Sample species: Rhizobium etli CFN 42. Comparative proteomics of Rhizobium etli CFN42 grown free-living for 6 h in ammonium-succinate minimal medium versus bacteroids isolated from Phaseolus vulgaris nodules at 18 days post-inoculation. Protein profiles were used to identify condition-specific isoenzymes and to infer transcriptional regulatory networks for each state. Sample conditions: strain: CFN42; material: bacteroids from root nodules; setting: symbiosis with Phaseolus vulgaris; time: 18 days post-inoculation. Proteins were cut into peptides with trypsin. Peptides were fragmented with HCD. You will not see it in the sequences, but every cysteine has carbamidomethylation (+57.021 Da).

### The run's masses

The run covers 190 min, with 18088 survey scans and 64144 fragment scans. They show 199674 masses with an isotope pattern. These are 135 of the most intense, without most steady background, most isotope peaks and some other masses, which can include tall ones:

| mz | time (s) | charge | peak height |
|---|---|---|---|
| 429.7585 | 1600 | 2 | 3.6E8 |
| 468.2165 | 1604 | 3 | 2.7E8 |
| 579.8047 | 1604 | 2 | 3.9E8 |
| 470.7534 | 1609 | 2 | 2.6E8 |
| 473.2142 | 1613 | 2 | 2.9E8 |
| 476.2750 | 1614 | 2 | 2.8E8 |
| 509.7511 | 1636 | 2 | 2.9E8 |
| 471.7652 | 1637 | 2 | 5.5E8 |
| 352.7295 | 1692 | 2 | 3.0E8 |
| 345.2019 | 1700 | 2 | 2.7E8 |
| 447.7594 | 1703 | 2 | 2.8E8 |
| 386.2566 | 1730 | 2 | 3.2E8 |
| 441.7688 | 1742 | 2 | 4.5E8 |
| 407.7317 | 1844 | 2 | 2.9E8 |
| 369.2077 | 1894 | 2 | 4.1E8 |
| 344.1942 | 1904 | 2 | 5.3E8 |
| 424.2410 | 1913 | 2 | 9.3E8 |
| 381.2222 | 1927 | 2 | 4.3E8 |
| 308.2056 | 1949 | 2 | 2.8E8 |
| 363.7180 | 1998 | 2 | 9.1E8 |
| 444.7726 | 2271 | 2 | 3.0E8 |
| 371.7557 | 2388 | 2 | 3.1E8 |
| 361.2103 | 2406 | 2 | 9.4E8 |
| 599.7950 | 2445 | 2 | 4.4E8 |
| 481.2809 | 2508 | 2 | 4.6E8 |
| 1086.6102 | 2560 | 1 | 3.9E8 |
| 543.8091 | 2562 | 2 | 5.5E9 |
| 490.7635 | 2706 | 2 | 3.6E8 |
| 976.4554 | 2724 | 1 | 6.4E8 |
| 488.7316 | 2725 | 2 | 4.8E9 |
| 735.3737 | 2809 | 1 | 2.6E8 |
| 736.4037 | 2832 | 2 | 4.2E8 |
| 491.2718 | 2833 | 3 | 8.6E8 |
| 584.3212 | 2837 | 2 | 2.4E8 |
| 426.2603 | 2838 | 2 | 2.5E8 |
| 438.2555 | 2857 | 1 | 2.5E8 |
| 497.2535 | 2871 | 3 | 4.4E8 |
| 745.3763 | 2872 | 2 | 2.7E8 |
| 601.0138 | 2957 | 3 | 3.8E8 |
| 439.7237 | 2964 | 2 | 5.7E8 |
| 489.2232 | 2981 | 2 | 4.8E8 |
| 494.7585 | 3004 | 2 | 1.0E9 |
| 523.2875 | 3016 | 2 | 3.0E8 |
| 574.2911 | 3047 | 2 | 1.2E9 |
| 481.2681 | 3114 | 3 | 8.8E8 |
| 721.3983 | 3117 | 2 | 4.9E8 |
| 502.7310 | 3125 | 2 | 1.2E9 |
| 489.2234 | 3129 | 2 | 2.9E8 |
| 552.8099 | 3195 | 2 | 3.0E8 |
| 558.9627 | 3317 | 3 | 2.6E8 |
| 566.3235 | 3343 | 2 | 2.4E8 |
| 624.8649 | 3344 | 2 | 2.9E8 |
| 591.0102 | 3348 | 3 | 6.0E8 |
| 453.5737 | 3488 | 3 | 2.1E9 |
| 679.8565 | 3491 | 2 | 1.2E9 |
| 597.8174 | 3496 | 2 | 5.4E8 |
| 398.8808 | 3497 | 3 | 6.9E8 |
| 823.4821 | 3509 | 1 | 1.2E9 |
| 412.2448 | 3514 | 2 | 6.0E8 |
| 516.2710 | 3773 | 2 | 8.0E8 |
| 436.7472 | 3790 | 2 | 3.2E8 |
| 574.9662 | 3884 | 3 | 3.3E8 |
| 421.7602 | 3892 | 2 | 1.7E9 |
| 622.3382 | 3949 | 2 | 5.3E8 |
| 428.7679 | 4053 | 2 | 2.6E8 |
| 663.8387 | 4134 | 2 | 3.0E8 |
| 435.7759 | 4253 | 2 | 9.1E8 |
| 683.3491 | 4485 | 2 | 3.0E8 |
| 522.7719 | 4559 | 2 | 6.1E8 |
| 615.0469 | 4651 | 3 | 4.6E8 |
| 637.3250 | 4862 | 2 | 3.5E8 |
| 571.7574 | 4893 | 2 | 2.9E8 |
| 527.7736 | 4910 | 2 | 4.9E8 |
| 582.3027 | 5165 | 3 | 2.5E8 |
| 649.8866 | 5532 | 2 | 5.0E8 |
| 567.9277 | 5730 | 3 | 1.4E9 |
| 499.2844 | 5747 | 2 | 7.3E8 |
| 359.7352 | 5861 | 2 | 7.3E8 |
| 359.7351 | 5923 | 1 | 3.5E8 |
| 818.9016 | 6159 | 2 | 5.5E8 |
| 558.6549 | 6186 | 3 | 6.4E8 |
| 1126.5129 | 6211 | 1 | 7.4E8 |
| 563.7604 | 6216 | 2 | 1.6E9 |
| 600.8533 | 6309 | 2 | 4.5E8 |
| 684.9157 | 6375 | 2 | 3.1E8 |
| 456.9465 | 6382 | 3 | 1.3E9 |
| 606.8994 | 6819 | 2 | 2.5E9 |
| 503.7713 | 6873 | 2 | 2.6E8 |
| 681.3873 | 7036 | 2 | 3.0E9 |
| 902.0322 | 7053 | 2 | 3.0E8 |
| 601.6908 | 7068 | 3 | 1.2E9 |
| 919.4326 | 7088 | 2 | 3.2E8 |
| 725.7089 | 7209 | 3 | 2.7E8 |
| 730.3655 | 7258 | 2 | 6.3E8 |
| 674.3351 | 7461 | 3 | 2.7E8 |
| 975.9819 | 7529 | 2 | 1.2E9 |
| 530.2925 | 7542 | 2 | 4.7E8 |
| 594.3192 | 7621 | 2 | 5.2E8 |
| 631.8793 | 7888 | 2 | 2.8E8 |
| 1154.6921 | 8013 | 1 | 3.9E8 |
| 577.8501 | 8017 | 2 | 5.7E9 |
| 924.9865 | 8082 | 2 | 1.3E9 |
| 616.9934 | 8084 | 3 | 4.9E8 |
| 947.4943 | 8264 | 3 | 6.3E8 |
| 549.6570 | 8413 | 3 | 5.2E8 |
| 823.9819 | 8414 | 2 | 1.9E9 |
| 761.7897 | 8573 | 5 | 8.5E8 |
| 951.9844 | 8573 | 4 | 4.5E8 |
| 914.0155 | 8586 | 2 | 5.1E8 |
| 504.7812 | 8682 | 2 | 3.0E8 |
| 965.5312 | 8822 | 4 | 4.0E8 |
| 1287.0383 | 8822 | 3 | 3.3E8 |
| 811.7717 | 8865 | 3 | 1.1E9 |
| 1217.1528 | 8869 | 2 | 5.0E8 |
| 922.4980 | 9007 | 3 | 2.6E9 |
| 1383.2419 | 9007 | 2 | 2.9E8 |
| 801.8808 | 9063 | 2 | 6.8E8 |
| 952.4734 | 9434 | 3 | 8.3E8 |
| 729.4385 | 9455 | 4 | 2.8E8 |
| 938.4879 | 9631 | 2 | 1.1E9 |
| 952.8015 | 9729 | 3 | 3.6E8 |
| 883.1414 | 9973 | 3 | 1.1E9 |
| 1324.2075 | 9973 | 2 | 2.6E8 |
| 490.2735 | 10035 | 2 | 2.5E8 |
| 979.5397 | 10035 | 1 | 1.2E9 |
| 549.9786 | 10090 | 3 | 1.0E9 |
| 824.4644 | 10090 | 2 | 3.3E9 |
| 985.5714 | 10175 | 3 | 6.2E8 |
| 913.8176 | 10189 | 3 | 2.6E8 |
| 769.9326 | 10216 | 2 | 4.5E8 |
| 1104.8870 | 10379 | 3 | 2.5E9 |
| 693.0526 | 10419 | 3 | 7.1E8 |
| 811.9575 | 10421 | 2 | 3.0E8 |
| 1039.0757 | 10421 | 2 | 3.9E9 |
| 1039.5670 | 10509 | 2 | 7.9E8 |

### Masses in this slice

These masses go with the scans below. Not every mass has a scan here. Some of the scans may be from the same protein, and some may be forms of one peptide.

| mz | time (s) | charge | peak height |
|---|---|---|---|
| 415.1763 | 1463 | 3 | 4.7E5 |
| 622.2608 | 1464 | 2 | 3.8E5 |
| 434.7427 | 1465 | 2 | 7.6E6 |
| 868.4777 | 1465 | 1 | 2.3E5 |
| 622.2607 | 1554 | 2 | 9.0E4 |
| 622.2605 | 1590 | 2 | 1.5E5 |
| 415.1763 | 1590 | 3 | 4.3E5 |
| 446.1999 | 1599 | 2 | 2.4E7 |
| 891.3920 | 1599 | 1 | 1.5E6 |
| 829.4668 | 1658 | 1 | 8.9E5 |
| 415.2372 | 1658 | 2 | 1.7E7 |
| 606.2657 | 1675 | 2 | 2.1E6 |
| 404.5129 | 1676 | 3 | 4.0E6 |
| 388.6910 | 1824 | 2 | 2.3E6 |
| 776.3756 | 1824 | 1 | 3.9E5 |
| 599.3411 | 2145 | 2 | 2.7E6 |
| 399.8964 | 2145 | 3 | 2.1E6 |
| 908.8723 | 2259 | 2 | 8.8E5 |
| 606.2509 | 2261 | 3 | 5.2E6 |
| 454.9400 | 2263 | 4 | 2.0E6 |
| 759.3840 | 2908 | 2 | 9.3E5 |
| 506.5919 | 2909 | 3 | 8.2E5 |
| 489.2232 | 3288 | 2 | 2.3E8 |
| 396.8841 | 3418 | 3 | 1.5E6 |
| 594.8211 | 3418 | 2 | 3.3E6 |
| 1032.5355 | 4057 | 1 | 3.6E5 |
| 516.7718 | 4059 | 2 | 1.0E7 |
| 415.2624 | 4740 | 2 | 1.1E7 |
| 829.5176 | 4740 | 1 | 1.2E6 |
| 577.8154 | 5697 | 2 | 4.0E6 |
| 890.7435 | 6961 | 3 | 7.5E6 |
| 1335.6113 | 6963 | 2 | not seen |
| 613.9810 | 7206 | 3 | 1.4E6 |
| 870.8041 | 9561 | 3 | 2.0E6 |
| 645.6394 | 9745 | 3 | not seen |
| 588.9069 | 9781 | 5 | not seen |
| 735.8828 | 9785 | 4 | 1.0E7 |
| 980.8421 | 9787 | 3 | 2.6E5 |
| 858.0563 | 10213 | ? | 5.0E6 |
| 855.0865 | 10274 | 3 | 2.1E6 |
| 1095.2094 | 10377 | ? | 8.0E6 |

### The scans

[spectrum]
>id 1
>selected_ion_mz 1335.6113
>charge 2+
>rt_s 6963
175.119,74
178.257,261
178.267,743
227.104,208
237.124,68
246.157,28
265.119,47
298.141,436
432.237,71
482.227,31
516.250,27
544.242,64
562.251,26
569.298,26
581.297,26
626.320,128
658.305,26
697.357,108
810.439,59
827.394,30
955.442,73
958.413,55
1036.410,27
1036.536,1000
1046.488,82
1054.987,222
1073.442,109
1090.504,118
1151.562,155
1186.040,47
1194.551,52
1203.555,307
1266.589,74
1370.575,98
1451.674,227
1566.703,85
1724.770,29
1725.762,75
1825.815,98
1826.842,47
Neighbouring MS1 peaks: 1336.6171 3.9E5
Assignments:
y1: 175.119
y2: 246.157
y3: 432.237
y4: 569.298
y5: 626.320
y6: 697.357
y7: 810.439
y9: 1036.536
y10: 1151.562
y11: 1266.589
y14: 1451.674
y15: 1566.703
y17: 1724.770
y18: 1825.815
y21^2+: 1054.987
y22^2+: 1090.504
y24^2+: 1203.555
b2: 265.119
b5: 562.251
y24-H2O^2+: 1194.551
b5-H2O: 544.242
b8-H2O: 827.394
a2: 237.124
internal PE: 227.104
internal PEA: 298.141
internal PEAPS: 482.227
internal PEAPSV: 581.297
Peptide call: TYPEAPSVTGTDGGADDPEIAGHWAR (prob. 99%)

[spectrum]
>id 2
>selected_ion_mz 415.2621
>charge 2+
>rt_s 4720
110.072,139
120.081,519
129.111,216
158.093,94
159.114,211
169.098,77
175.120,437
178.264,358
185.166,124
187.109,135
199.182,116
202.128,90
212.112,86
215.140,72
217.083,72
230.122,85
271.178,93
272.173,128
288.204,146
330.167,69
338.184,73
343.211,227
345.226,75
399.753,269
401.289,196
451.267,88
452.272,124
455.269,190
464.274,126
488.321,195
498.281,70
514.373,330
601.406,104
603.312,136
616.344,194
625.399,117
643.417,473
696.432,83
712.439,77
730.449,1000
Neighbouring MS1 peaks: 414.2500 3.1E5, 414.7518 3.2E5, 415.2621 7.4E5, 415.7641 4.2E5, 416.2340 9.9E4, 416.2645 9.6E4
Assignments:
y1: 175.120
y2: 288.204
y3: 401.289
y4: 514.373
y5: 643.417
y6: 730.449
b2: 187.109
y1-NH3: 158.093
y2-NH3: 271.178
y5-H2O: 625.399
y6-H2O: 712.439
b2-H2O: 169.098
a2: 159.114
internal SE: 217.083
internal SEL: 330.167
Peptide call: VSELILR (prob. 95%) or VSEIIIR (prob. 5%)
Mass alone cannot separate the I and L versions.

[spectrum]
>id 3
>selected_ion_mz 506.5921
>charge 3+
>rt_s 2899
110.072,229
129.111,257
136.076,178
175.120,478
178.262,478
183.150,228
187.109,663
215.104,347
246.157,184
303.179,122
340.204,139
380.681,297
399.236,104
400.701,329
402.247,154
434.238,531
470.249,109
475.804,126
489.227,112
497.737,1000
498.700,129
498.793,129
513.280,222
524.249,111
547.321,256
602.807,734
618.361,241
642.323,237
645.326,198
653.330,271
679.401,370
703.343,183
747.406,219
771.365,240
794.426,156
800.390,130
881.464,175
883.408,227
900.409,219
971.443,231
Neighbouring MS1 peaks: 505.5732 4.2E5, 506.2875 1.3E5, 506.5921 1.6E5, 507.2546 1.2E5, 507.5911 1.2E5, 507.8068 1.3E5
Assignments:
y1: 175.120
y2: 246.157
y4: 434.238
y5: 547.321
y6: 618.361
y7: 747.406
b3: 399.236
b4: 513.280
b5: 642.323
b6: 771.365
b7: 900.409
b8: 971.443
Peptide call: RIENEEEAISTAR (prob. 99%)

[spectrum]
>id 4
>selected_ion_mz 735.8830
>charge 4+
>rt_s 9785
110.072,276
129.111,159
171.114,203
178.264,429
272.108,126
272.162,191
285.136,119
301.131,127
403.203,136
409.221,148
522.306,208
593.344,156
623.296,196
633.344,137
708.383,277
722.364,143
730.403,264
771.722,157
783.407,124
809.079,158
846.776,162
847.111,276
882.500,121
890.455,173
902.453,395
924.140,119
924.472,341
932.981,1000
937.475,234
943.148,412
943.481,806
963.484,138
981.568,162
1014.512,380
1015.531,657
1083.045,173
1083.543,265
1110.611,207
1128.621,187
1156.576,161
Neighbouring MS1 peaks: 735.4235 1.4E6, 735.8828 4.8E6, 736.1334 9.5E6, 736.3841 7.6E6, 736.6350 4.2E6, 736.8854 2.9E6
Assignments:
y3: 409.221
y4: 522.306
y5: 593.344
y6: 730.403
y8: 902.453
y9: 1015.531
y10: 1128.621
y11^2+: 633.344
y13^2+: 783.407
y16^2+: 932.981
y17^2+: 1014.512
y18^2+: 1083.045
y18^3+: 722.364
y19^2+: 1156.576
y20^3+: 809.079
y21^3+: 846.776
y22^3+: 890.455
y23^3+: 924.140
y24^3+: 943.148
b2: 171.114
b3: 272.162
b4: 403.203
y10-H2O: 1110.611
y16-NH3^2+: 924.472
internal FH: 285.136
internal HY: 301.131
Imm-H: 110.072
y21^3+ iso1: 847.111
y24^3+ iso1: 943.481
y18^2+ iso1: 1083.543
Peptide call: IGTMLLFHYPTTWNHLLGDHAISFR (prob. 99%)

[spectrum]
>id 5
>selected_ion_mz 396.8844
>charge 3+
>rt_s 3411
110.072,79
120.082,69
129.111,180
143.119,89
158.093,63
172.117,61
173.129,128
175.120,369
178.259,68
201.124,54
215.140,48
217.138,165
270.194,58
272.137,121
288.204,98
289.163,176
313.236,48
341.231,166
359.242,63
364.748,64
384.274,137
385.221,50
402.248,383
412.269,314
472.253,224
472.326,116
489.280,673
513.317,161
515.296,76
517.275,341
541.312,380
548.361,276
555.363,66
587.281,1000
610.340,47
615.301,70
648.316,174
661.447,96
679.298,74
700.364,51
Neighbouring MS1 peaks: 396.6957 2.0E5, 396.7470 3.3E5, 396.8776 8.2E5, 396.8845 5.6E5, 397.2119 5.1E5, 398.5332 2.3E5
Assignments:
y1: 175.120
y2: 289.163
y3: 402.248
y4: 489.280
b2: 270.194
b4: 472.253
b5: 587.281
b6: 700.364
y1-NH3: 158.093
y2-NH3: 272.137
y3-NH3: 385.221
internal IS-CO: 173.129
internal IS: 201.124
Peptide call: RISDDISINR (prob. 99%)

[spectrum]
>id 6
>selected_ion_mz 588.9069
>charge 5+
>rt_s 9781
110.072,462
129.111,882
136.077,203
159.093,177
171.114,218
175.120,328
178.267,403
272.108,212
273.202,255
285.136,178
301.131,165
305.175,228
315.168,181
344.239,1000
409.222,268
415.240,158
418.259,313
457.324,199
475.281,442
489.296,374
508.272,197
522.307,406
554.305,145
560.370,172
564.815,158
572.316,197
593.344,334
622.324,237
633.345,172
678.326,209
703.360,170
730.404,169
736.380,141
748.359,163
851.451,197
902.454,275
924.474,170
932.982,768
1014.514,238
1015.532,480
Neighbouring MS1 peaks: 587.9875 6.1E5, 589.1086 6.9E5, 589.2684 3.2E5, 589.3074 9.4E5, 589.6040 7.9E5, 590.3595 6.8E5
Same neutral mass as scan 4, at another charge and at about the same time. Recurring here: that scan's y4, y5, y6, y8, y9, y11^2+, y16^2+ and y17^2+.
Assignments:
y1: 175.120
y3: 409.222
y4: 522.307
y5: 593.344
y6: 730.404
y8: 902.454
y9: 1015.532
y9^2+: 508.272
y10^2+: 564.815
y11^2+: 633.345
y16^2+: 932.982
y16^3+: 622.324
y17^2+: 1014.514
b2: 171.114
y16-NH3^2+: 924.474
internal FH: 285.136
internal HY: 301.131
Imm-H: 110.072
Imm-Y: 136.077
Imm-W: 159.093
Peptide call: IGTMLLFHYPTTWNHLLGDHAISFR (prob. 99%)

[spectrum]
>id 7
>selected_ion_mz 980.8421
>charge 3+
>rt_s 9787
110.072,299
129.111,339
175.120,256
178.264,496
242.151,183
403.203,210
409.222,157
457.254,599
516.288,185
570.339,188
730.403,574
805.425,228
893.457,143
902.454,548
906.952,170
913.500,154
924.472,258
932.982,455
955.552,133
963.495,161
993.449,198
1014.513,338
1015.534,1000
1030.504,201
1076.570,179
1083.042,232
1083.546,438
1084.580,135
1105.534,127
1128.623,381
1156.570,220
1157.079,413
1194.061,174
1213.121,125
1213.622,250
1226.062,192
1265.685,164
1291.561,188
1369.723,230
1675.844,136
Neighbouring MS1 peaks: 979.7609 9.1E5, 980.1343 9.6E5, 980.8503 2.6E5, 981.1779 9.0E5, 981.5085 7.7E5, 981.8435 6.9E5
Same neutral mass as scan 4, at another charge and at about the same time. The peaks in common include that scan's y6, y8, y9, y10, y16^2+, y17^2+, y18^2+ and y19^2+.
Assignments:
y1: 175.120
y3: 409.222
y6: 730.403
y8: 902.454
y9: 1015.534
y10: 1128.623
y11: 1265.685
y16^2+: 932.982
y17^2+: 1014.513
y18^2+: 1083.042
y19^2+: 1156.570
y20^2+: 1213.121
b4: 403.203
b5: 516.288
b8: 913.500
b8^2+: 457.254
b9: 1076.570
b14: 1675.844
b15^2+: 906.952
b16^2+: 963.495
y16-NH3^2+: 924.472
Imm-H: 110.072
y18^2+ iso1: 1083.546
y19^2+ iso1: 1157.079
y20^2+ iso1: 1213.622
Peptide call: IGTMLLFHYPTTWNHLLGDHAISFR (prob. 99%)

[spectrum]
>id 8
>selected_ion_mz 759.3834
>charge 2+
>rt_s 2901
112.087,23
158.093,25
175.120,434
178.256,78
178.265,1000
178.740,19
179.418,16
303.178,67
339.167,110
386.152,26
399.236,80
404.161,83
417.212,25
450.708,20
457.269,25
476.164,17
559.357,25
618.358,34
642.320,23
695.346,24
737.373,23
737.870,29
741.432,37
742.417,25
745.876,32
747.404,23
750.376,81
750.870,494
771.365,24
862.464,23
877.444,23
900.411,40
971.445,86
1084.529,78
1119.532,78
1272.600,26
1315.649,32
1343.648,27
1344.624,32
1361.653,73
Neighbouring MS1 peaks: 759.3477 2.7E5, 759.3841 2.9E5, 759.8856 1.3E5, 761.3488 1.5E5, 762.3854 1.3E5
Same neutral mass as scan 3, at another charge and at about the same time. Shared peaks include scan 3's b3, b5, b6, b7, b8, y1, y6 and y7.
Assignments:
y1: 175.120
y6: 618.358
y7: 747.404
y10: 1119.532
y12: 1361.653
b3: 399.236
b5: 642.320
b6: 771.365
b7: 900.411
b7^2+: 450.708
b8: 971.445
b9: 1084.529
b11: 1272.600
b12: 1343.648
y1-NH3: 158.093
y4-NH3: 417.212
y12-NH3: 1344.624
a12: 1315.649
precursor-H2O^2+: 750.376
precursor-NH3^2+: 750.870
Imm-R-NH3: 112.087
Peptide call: RIENEEEAISTAR (prob. 99%)

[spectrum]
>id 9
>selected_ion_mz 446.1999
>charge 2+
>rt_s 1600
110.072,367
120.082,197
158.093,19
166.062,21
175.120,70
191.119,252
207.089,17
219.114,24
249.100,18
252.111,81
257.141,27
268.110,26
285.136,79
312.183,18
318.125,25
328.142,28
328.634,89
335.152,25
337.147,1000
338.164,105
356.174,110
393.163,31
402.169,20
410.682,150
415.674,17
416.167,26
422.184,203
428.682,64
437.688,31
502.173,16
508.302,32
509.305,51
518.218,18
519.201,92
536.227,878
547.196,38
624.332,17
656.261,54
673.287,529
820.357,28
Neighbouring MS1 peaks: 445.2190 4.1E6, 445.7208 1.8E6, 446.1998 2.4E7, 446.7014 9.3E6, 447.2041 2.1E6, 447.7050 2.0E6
Assignments:
y1: 175.120
y2: 335.152
y3: 422.184
y4: 536.227
y5: 673.287
y5^2+: 337.147
y6: 820.357
y6^2+: 410.682
b2: 219.114
b3: 356.174
y1-NH3: 158.093
y2-NH3: 318.125
y4-H2O: 518.218
y4-NH3: 519.201
y5-NH3: 656.261
y5-H2O^2+: 328.142
y5-NH3^2+: 328.634
y6-NH3^2+: 402.169
b3-H2O: 338.164
a2: 191.119
precursor-NH3^2+: 437.688
internal HN: 252.111
internal FH-CO: 257.141
internal FH: 285.136
Imm-H: 110.072
Imm-F: 120.082
Peptide call: AFHNSCR (prob. 99%)

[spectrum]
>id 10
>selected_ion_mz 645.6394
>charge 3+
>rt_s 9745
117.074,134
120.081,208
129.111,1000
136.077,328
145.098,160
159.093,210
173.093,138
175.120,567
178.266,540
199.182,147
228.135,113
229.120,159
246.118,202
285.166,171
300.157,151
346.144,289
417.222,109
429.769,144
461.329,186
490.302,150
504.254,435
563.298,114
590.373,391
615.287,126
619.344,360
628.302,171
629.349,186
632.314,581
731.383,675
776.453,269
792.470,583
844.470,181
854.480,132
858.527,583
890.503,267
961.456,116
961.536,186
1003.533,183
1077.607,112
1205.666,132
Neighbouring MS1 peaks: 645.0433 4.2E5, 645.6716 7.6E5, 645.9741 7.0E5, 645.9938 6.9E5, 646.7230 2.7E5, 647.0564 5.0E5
Assignments: no ion series assigned
Peptide call: no peptide assigned

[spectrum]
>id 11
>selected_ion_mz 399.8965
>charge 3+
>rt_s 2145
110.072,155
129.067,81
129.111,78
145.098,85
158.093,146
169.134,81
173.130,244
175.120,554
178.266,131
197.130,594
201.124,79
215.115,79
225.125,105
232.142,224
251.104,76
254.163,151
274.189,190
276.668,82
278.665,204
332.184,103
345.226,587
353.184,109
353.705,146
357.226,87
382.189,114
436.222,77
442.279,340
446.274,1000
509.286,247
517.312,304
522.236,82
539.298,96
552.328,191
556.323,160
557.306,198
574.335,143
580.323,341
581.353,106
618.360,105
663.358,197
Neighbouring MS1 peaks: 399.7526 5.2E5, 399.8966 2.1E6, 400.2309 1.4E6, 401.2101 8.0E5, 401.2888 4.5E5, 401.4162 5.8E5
Assignments:
y1: 175.120
y2: 232.142
y3: 345.226
y4: 446.274
y5: 517.312
y6: 618.360
b2: 254.163
b5: 509.286
b6: 580.323
y1-NH3: 158.093
y2-NH3: 215.115
b7-H2O: 663.358
b7-H2O^2+: 332.184
a6: 552.328
internal GA: 129.067
Peptide call: PRPTGATATLGR (prob. 90%)

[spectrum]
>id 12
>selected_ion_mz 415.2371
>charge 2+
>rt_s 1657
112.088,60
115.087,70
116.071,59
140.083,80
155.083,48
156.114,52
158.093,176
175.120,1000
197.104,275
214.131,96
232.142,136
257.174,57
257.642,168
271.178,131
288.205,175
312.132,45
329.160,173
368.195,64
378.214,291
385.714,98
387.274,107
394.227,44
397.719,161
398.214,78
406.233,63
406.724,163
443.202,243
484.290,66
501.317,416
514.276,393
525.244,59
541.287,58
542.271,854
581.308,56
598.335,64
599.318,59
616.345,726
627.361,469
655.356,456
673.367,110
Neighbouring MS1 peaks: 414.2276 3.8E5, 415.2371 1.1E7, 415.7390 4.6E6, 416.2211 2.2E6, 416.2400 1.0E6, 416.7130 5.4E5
Assignments:
y1: 175.120
y2: 288.205
y3: 387.274
y4: 501.317
y5: 616.345
b2: 214.131
b3: 329.160
b4: 443.202
b5: 542.271
b6: 655.356
y1-NH3: 158.093
y2-NH3: 271.178
y4-NH3: 484.290
y5-H2O: 598.335
y5-NH3: 599.318
y6-NH3^2+: 378.214
b2-NH3: 197.104
b3-NH3: 312.132
b5-NH3: 525.244
a5: 514.276
a6: 627.361
precursor-H2O^2+: 406.233
precursor-NH3^2+: 406.724
Imm-R-NH3: 112.088
Peptide call: GRDNVIR (prob. 99%)

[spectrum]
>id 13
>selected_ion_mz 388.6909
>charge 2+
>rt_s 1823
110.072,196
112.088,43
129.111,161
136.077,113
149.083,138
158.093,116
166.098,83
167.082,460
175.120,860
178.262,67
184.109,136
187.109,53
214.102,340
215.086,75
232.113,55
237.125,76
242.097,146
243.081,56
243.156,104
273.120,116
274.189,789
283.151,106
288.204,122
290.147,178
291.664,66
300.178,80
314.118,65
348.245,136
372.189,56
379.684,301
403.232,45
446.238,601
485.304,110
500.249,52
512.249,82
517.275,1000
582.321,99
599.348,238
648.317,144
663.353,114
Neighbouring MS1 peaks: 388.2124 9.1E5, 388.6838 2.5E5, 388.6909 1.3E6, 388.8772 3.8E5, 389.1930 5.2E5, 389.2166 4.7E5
Assignments:
y1: 175.120
y2: 290.147
y4: 446.238
y5: 517.275
y6: 648.317
y1-NH3: 158.093
y2-NH3: 273.120
y3-NH3: 372.189
y5-NH3: 500.249
b2-H2O: 242.097
b2-NH3: 243.081
b3-NH3: 314.118
a2: 232.113
precursor-H2O^2+: 379.684
Imm-R-NH3: 112.088
Peptide call: QMAGVDR (prob. 99%)

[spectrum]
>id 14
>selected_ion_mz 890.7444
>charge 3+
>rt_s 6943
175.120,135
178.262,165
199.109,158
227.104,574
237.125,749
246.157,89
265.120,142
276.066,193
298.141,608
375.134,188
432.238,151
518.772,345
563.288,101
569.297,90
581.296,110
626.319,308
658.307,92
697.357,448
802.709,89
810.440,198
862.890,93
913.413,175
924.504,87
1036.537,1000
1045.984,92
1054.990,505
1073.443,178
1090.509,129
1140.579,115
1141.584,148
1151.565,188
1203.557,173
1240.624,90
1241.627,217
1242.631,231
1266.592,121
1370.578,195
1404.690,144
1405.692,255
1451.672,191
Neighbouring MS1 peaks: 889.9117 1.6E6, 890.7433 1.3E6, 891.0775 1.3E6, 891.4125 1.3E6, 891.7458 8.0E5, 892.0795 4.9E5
The same neutral mass as scan 1, at another charge and at about the same time. Shared peaks include that scan's y7, y9, y10, y11, y14, y21^2+, y22^2+ and y24^2+.
Assignments:
y1: 175.120
y2: 246.157
y3: 432.238
y4: 569.297
y5: 626.319
y6: 697.357
y7: 810.440
y9: 1036.537
y9^2+: 518.772
y10: 1151.565
y11: 1266.592
y14: 1451.672
y17^2+: 862.890
y18^2+: 913.413
y21^2+: 1054.990
y22^2+: 1090.509
y24^2+: 1203.557
y24^3+: 802.709
b2: 265.120
y21-H2O^2+: 1045.984
a2: 237.125
internal PE-CO: 199.109
internal PE: 227.104
internal PEA: 298.141
internal PEAPSV: 581.296
Peptide call: TYPEAPSVTGTDGGADDPEIAGHWAR (prob. 99%)

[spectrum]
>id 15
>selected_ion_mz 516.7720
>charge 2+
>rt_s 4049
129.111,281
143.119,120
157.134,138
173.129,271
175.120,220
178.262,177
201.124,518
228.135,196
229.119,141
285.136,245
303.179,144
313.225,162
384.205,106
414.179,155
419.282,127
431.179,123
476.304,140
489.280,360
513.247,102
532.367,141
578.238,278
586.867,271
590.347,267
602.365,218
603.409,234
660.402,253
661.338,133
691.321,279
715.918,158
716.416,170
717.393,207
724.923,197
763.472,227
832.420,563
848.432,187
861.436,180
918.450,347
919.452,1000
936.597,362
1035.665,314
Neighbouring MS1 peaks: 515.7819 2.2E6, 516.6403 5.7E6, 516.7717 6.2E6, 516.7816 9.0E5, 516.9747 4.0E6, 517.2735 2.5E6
Relative to scan 5, this peptide measures about 156.10 Da lighter. The peaks in common include scan 5's y1 and y4. Shifted by that mass: scan 5's b5 to 431.179 (b4 here).
Assignments:
y1: 175.120
y4: 489.280
y5: 602.365
y6: 717.393
y7: 832.420
y8: 919.452
b2: 201.124
b4: 431.179
a2: 173.129
Peptide call: ISDDISINR (prob. 99%)

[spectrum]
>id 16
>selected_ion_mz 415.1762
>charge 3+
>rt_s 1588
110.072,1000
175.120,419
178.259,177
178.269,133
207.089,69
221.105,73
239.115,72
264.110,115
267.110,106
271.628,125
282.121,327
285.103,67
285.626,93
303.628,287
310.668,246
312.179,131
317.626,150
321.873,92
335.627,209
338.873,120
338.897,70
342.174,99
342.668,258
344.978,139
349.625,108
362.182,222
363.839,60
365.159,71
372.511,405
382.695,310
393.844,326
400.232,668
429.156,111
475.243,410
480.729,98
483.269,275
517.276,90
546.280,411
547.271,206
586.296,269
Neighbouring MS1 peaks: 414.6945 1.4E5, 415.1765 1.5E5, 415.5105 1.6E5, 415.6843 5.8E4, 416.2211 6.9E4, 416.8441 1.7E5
Assignments:
y1: 175.120
y2: 312.179
y3: 475.243
y4: 546.280
y5^2+: 342.174
b2: 267.110
b5^2+: 349.625
a2: 239.115
precursor-CH4SO^3+: 393.844
Imm-H: 110.072
Peptide call: HEM(ox)M(ox)HAYHR (prob. 99%)

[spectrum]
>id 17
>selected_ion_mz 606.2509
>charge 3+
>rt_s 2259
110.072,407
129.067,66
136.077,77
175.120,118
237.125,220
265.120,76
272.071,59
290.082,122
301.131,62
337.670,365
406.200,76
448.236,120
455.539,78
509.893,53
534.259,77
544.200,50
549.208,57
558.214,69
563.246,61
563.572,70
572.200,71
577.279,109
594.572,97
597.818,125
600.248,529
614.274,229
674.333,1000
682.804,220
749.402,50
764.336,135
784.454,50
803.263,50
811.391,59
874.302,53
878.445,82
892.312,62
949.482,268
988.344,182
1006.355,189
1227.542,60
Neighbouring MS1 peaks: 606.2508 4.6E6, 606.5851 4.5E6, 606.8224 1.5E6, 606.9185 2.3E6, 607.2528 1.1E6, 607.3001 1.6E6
Assignments:
y1: 175.120
y3: 448.236
y4: 577.279
y5: 674.333
y5^2+: 337.670
y6: 811.391
y6^2+: 406.200
y9^2+: 534.259
y10: 1227.542
y10^2+: 614.274
y11^2+: 682.804
y11^3+: 455.539
y12^2+: 764.336
y12^3+: 509.893
b2: 290.082
b7: 892.312
b8: 1006.355
b2-H2O: 272.071
b6-H2O: 803.263
b7-H2O: 874.302
b8-H2O: 988.344
precursor-H2O^3+: 600.248
internal YH: 301.131
Imm-H: 110.072
Imm-Y: 136.077
Peptide call: ECYHCAANHPELCR (prob. 99%)

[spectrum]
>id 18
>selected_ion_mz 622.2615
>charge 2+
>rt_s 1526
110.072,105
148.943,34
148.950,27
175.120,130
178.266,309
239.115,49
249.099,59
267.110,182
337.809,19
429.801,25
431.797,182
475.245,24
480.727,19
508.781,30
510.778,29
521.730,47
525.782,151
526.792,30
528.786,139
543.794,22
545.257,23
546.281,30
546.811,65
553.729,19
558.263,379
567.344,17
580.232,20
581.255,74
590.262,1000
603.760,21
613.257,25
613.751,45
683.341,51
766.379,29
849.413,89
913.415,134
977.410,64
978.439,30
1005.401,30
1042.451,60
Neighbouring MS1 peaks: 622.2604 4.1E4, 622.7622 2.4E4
The same neutral mass as scan 16, in a different charge state. Recurring here: scan 16's b2, y1, y3 and y4.
Assignments:
y1: 175.120
y3: 475.245
y4: 546.281
y5: 683.341
y7: 977.410
y8^2+: 553.729
b2: 267.110
y6-CH4SO: 766.379
y7-CH4SO: 913.415
y8-CH4SO: 1042.451
y8-CH4SO^2+: 521.730
b2-H2O: 249.099
b8-CH4SO: 1005.401
a2: 239.115
precursor-CH4SO^2+: 590.262
precursor-H2O^2+: 613.257
precursor-NH3^2+: 613.751
Imm-H: 110.072
Peptide call: HEM(ox)M(ox)HAYHR (prob. 99%)

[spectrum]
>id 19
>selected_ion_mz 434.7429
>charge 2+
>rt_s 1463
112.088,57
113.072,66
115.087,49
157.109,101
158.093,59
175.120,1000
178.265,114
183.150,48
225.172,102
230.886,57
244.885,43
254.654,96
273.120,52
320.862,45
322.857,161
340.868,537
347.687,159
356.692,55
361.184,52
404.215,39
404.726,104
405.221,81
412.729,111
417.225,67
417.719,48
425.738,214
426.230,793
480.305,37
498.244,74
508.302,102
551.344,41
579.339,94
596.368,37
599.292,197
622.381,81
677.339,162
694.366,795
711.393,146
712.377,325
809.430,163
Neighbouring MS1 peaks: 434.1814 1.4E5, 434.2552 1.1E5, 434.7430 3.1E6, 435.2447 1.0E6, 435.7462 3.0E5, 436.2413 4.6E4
Assignments:
y1: 175.120
y3: 361.184
y4: 498.244
y5: 599.292
y6: 712.377
y6^2+: 356.692
b4: 508.302
b4^2+: 254.654
b5: 579.339
b6: 694.366
b6^2+: 347.687
y1-H2O: 157.109
y1-NH3: 158.093
y2-NH3: 273.120
b6-NH3: 677.339
a4: 480.305
a5: 551.344
precursor-H2O^2+: 425.738
precursor-NH3^2+: 426.230
Imm-R-NH3: 112.088
Peptide call: RLTHADR (prob. 99%)

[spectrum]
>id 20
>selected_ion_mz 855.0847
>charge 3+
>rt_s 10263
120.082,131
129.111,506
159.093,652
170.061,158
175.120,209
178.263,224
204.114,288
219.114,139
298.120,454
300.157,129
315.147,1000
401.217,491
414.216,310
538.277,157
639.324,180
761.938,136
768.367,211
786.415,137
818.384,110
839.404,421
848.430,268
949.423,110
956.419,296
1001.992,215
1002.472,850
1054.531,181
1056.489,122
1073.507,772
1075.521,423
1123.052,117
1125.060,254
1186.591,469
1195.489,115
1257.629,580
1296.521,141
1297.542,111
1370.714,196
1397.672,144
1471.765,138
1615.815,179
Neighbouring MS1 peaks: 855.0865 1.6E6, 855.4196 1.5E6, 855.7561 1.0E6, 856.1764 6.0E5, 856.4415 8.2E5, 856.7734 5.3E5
Assignments:
y1: 175.120
y3: 401.217
y4: 538.277
y5: 639.324
y6: 768.367
y7: 839.404
y8: 1002.472
y9: 1073.507
y10: 1186.591
y11: 1257.629
y12: 1370.714
y13: 1471.765
y15: 1615.815
y19^2+: 1001.992
y20^2+: 1075.521
y21^2+: 1125.060
b2: 315.147
b3: 414.216
y9-NH3: 1056.489
b2-NH3: 298.120
Imm-F: 120.082
Imm-W: 159.093
Peptide call: WQVFGGSWGSTLALAYAETHPER (prob. 99%)

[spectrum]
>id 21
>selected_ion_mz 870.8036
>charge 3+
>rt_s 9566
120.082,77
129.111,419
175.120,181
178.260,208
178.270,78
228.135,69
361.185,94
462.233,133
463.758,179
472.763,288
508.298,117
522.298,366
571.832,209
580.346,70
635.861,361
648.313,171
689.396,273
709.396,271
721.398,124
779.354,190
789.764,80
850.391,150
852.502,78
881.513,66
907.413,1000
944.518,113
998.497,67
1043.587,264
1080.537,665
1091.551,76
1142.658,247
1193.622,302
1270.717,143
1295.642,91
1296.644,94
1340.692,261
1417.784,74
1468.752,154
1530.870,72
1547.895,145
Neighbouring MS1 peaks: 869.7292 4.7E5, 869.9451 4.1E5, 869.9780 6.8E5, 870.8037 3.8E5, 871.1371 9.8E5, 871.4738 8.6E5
Assignments: no ion series assigned
Peptide call: unknown

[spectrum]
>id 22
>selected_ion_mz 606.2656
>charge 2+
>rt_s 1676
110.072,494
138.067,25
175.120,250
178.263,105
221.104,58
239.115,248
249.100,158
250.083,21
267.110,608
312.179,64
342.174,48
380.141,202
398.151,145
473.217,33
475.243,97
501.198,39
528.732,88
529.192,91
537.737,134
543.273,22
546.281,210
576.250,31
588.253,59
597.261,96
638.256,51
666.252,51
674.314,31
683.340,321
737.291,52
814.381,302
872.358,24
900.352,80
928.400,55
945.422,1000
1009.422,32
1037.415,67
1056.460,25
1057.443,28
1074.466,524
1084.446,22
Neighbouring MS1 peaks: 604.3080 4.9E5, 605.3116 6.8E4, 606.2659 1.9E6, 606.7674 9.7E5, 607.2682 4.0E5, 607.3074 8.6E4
Relative to scan 16, the neutral mass is about 31.99 Da lighter. Recurring here: that scan's b2, y1, y2, y3, y4 and y5^2+.
Assignments:
y1: 175.120
y2: 312.179
y3: 475.243
y4: 546.281
y5: 683.340
y5^2+: 342.174
y6: 814.381
y7: 945.422
y7^2+: 473.217
y8: 1074.466
y8^2+: 537.737
b2: 267.110
b3: 398.151
b4: 529.192
b5: 666.252
b6: 737.291
b7: 900.352
b8: 1037.415
y7-NH3: 928.400
y8-H2O: 1056.460
y8-NH3: 1057.443
y8-H2O^2+: 528.732
b2-H2O: 249.100
b3-H2O: 380.141
a2: 239.115
a4: 501.198
a5: 638.256
a7: 872.358
a8: 1009.422
precursor-H2O^2+: 597.261
Imm-H: 110.072
Peptide call: HEMMHAYHR (prob. 99%)

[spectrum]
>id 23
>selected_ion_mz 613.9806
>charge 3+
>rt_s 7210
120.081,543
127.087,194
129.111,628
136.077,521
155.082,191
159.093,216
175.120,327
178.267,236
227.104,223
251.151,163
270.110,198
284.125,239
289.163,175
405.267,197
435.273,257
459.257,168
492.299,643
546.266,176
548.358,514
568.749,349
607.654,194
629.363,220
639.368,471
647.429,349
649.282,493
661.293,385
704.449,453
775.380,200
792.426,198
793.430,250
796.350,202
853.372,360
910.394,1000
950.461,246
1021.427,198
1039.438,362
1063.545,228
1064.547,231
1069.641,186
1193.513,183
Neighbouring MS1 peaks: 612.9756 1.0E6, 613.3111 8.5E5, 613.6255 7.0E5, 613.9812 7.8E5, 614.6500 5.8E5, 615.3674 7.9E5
Assignments:
y1: 175.120
y5: 649.282
y6: 796.350
y7: 853.372
y8: 910.394
y9: 1039.438
y10^2+: 568.749
y11: 1193.513
b2: 251.151
b4: 435.273
b5: 548.358
b6: 647.429
b7: 704.449
y9-H2O: 1021.427
internal GP-CO: 127.087
internal GP: 155.082
internal PE: 227.104
internal GPE: 284.125
Imm-F: 120.081
Peptide call: HLALLVGPEGGFSEEER (prob. 99%)

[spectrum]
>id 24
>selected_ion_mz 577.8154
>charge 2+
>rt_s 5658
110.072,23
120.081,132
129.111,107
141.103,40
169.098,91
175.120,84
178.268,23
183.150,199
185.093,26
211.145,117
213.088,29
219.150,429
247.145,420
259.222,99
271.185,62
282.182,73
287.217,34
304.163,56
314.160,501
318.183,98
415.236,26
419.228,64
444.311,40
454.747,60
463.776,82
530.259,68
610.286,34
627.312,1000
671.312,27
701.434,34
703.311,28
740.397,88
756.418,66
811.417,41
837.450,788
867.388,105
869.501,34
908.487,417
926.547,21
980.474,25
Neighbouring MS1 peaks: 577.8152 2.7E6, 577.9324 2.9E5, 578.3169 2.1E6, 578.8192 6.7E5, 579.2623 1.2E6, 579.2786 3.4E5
Assignments:
y1: 175.120
y2: 304.163
y4: 530.259
y5: 627.312
y5^2+: 314.160
y6: 740.397
y7: 837.450
y7^2+: 419.228
y8: 908.487
y8^2+: 454.747
b2: 247.145
b3: 318.183
b4: 415.236
y5-NH3: 610.286
a2: 219.150
internal AP-CO: 141.103
internal AP: 169.098
internal PI-CO: 183.150
internal PI: 211.145
internal API: 282.182
Imm-F: 120.081
Peptide call: FVAPIPPEER (prob. 99%)

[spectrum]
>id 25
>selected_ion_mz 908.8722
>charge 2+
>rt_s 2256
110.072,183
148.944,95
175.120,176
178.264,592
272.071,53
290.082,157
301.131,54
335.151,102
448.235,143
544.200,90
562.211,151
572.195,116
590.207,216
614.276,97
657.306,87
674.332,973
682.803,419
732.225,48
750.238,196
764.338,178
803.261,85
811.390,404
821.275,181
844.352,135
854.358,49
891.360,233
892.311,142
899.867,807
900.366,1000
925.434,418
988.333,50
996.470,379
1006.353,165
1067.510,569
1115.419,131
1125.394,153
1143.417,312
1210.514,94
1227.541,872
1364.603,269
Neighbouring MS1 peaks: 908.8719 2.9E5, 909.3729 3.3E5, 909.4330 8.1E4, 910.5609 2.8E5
The same neutral mass as scan 17, at another charge and at about the same time. Recurring here: scan 17's y1, y3, y5, y6, y10, y10^2+, y11^2+ and y12^2+.
Assignments:
y1: 175.120
y2: 335.151
y3: 448.235
y5: 674.332
y6: 811.390
y7: 925.434
y8: 996.470
y9: 1067.510
y10: 1227.541
y10^2+: 614.276
y11: 1364.603
y11^2+: 682.803
y12^2+: 764.338
y13^2+: 844.352
b2: 290.082
b4: 590.207
b5: 750.238
b6: 821.275
b7: 892.311
b8: 1006.353
b9: 1143.417
y5-NH3: 657.306
y10-NH3: 1210.514
b2-H2O: 272.071
b4-H2O: 572.195
b5-H2O: 732.225
b6-H2O: 803.261
b9-H2O: 1125.394
a4: 562.211
a9: 1115.419
precursor-H2O^2+: 899.867
precursor-NH3^2+: 900.366
internal YH: 301.131
Imm-H: 110.072
Peptide call: ECYHCAANHPELCR (prob. 99%)

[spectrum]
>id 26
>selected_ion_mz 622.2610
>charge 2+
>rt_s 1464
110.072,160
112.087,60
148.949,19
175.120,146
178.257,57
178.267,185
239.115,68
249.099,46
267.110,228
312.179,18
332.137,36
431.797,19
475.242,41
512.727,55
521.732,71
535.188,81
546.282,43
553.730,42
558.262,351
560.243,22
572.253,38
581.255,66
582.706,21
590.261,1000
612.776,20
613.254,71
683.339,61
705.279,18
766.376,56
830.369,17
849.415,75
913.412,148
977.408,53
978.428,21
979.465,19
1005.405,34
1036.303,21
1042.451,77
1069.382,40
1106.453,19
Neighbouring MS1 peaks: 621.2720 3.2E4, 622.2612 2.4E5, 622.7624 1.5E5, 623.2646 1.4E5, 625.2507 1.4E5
Same neutral mass as scan 16, in a different charge state, but 2 min earlier. The peaks in common include that scan's b2, y1, y2, y3 and y4.
Assignments:
y1: 175.120
y2: 312.179
y3: 475.242
y4: 546.282
y5: 683.339
y6: 830.369
y7: 977.408
y8: 1106.453
y8^2+: 553.730
b2: 267.110
y6-CH4SO: 766.376
y7-CH4SO: 913.412
y8-CH4SO: 1042.451
y8-CH4SO^2+: 521.732
b2-H2O: 249.099
b6-CH4SO: 705.279
b8-CH4SO: 1005.405
a2: 239.115
precursor-CH4SO^2+: 590.261
precursor-H2O^2+: 613.254
Imm-H: 110.072
Imm-R-NH3: 112.087
Peptide call: HEM(ox)M(ox)HAYHR (prob. 99%)

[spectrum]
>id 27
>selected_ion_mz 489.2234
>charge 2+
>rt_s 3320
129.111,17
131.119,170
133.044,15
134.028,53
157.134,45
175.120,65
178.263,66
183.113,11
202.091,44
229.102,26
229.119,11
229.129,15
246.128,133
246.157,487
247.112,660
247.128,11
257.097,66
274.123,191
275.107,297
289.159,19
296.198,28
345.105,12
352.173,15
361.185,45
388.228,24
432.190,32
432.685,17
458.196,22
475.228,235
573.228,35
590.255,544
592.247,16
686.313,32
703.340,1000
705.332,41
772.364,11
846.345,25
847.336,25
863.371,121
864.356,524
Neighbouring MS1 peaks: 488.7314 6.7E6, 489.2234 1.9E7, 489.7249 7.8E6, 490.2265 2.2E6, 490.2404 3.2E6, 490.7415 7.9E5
Assignments: no ion series assigned
Peptide call: no reliable match
Seems to contain ions of: LCIDNDAR, charge 2, m/z 488.73; its peaks: y1 175.120, y2 246.157, b2 274.123, y3 361.185, y4 475.228, y5 590.255, y6 703.340, y7 863.371

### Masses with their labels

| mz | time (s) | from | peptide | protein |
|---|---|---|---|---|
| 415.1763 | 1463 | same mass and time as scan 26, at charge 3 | HEM(ox)M(ox)HAYHR | pipch1 |
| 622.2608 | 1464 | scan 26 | HEM(ox)M(ox)HAYHR | pipch1 |
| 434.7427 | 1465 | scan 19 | RLTHADR | pipch1 |
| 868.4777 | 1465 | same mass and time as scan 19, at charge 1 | RLTHADR | pipch1 |
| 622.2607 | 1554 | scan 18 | HEM(ox)M(ox)HAYHR | pipch1 |
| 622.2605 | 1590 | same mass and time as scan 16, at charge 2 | HEM(ox)M(ox)HAYHR | pipch1 |
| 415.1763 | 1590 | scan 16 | HEM(ox)M(ox)HAYHR | pipch1 |
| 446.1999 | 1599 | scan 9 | AFHNSCR | Probable dioxygenase protein (Q2KBS4) |
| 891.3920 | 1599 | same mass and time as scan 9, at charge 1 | AFHNSCR | Probable dioxygenase protein (Q2KBS4) |
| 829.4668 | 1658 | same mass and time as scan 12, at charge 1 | GRDNVIR | Probable dioxygenase protein (Q2KBS4) |
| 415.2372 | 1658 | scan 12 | GRDNVIR | Probable dioxygenase protein (Q2KBS4) |
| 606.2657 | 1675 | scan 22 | HEMMHAYHR | pipch1 |
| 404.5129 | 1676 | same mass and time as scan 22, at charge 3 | HEMMHAYHR | pipch1 |
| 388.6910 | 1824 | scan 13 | QMAGVDR | pipch1 |
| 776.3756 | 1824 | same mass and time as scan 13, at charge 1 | QMAGVDR | pipch1 |
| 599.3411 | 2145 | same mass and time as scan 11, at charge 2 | PRPTGATATLGR | Membrane-anchored protein (Osmotically inducible protein) (Q2KCK0) |
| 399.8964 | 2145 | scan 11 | PRPTGATATLGR | Membrane-anchored protein (Osmotically inducible protein) (Q2KCK0) |
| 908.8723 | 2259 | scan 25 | ECYHCAANHPELCR | Probable dioxygenase protein (Q2KBS4) |
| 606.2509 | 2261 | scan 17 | ECYHCAANHPELCR | Probable dioxygenase protein (Q2KBS4) |
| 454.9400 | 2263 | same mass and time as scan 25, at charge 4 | ECYHCAANHPELCR | Probable dioxygenase protein (Q2KBS4) |
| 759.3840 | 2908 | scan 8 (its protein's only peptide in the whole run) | RIENEEEAISTAR | FMNH2-dependent monooxygenase protein (Q2K4W0) (rests on one peptide) |
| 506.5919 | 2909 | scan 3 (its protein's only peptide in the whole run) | RIENEEEAISTAR | FMNH2-dependent monooxygenase protein (Q2K4W0) (rests on one peptide) |
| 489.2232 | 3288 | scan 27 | unassigned | - |
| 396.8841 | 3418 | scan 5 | RISDDISINR | Probable dioxygenase protein (Q2KBS4) |
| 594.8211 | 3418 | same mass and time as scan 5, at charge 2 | RISDDISINR | Probable dioxygenase protein (Q2KBS4) |
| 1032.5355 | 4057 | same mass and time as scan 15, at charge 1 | ISDDISINR | Probable dioxygenase protein (Q2KBS4) |
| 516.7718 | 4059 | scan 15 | ISDDISINR | Probable dioxygenase protein (Q2KBS4) |
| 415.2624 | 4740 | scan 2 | VSELILR | pipch1 |
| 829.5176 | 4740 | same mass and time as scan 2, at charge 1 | VSELILR | pipch1 |
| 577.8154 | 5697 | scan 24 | FVAPIPPEER | pipch1 |
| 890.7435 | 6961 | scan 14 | TYPEAPSVTGTDGGADDPEIAGHWAR | Probable dioxygenase protein (Q2KBS4) |
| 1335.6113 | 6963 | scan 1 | TYPEAPSVTGTDGGADDPEIAGHWAR | Probable dioxygenase protein (Q2KBS4) |
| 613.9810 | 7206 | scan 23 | HLALLVGPEGGFSEEER | Ribosomal RNA small subunit methyltransferase E (Q2KC21) |
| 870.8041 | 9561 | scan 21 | unassigned | - |
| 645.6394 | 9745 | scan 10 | unassigned | - |
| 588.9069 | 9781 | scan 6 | IGTMLLFHYPTTWNHLLGDHAISFR | Probable dioxygenase protein (Q2KBS4) |
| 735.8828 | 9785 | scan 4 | IGTMLLFHYPTTWNHLLGDHAISFR | Probable dioxygenase protein (Q2KBS4) |
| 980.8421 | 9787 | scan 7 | IGTMLLFHYPTTWNHLLGDHAISFR | Probable dioxygenase protein (Q2KBS4) |
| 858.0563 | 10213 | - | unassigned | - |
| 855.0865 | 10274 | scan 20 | WQVFGGSWGSTLALAYAETHPER | pipch1 |
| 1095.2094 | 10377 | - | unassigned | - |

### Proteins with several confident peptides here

- Scans 1, 4, 5, 6, 7, 9, 12, 14, 15, 17 and 25: 7 peptides of Probable dioxygenase protein (RHE_CH00901, Q2KBS4). These scans cover residues 73-86, 200-239 and 282-316 of its 414 residues.
- Scans 2, 13, 16, 18, 19, 20, 22, 24 and 26: 6 peptides of Proline iminopeptidase (pipch1, Q2KAB3). These scans cover residues 101-137 and 166-191 of its 320 residues.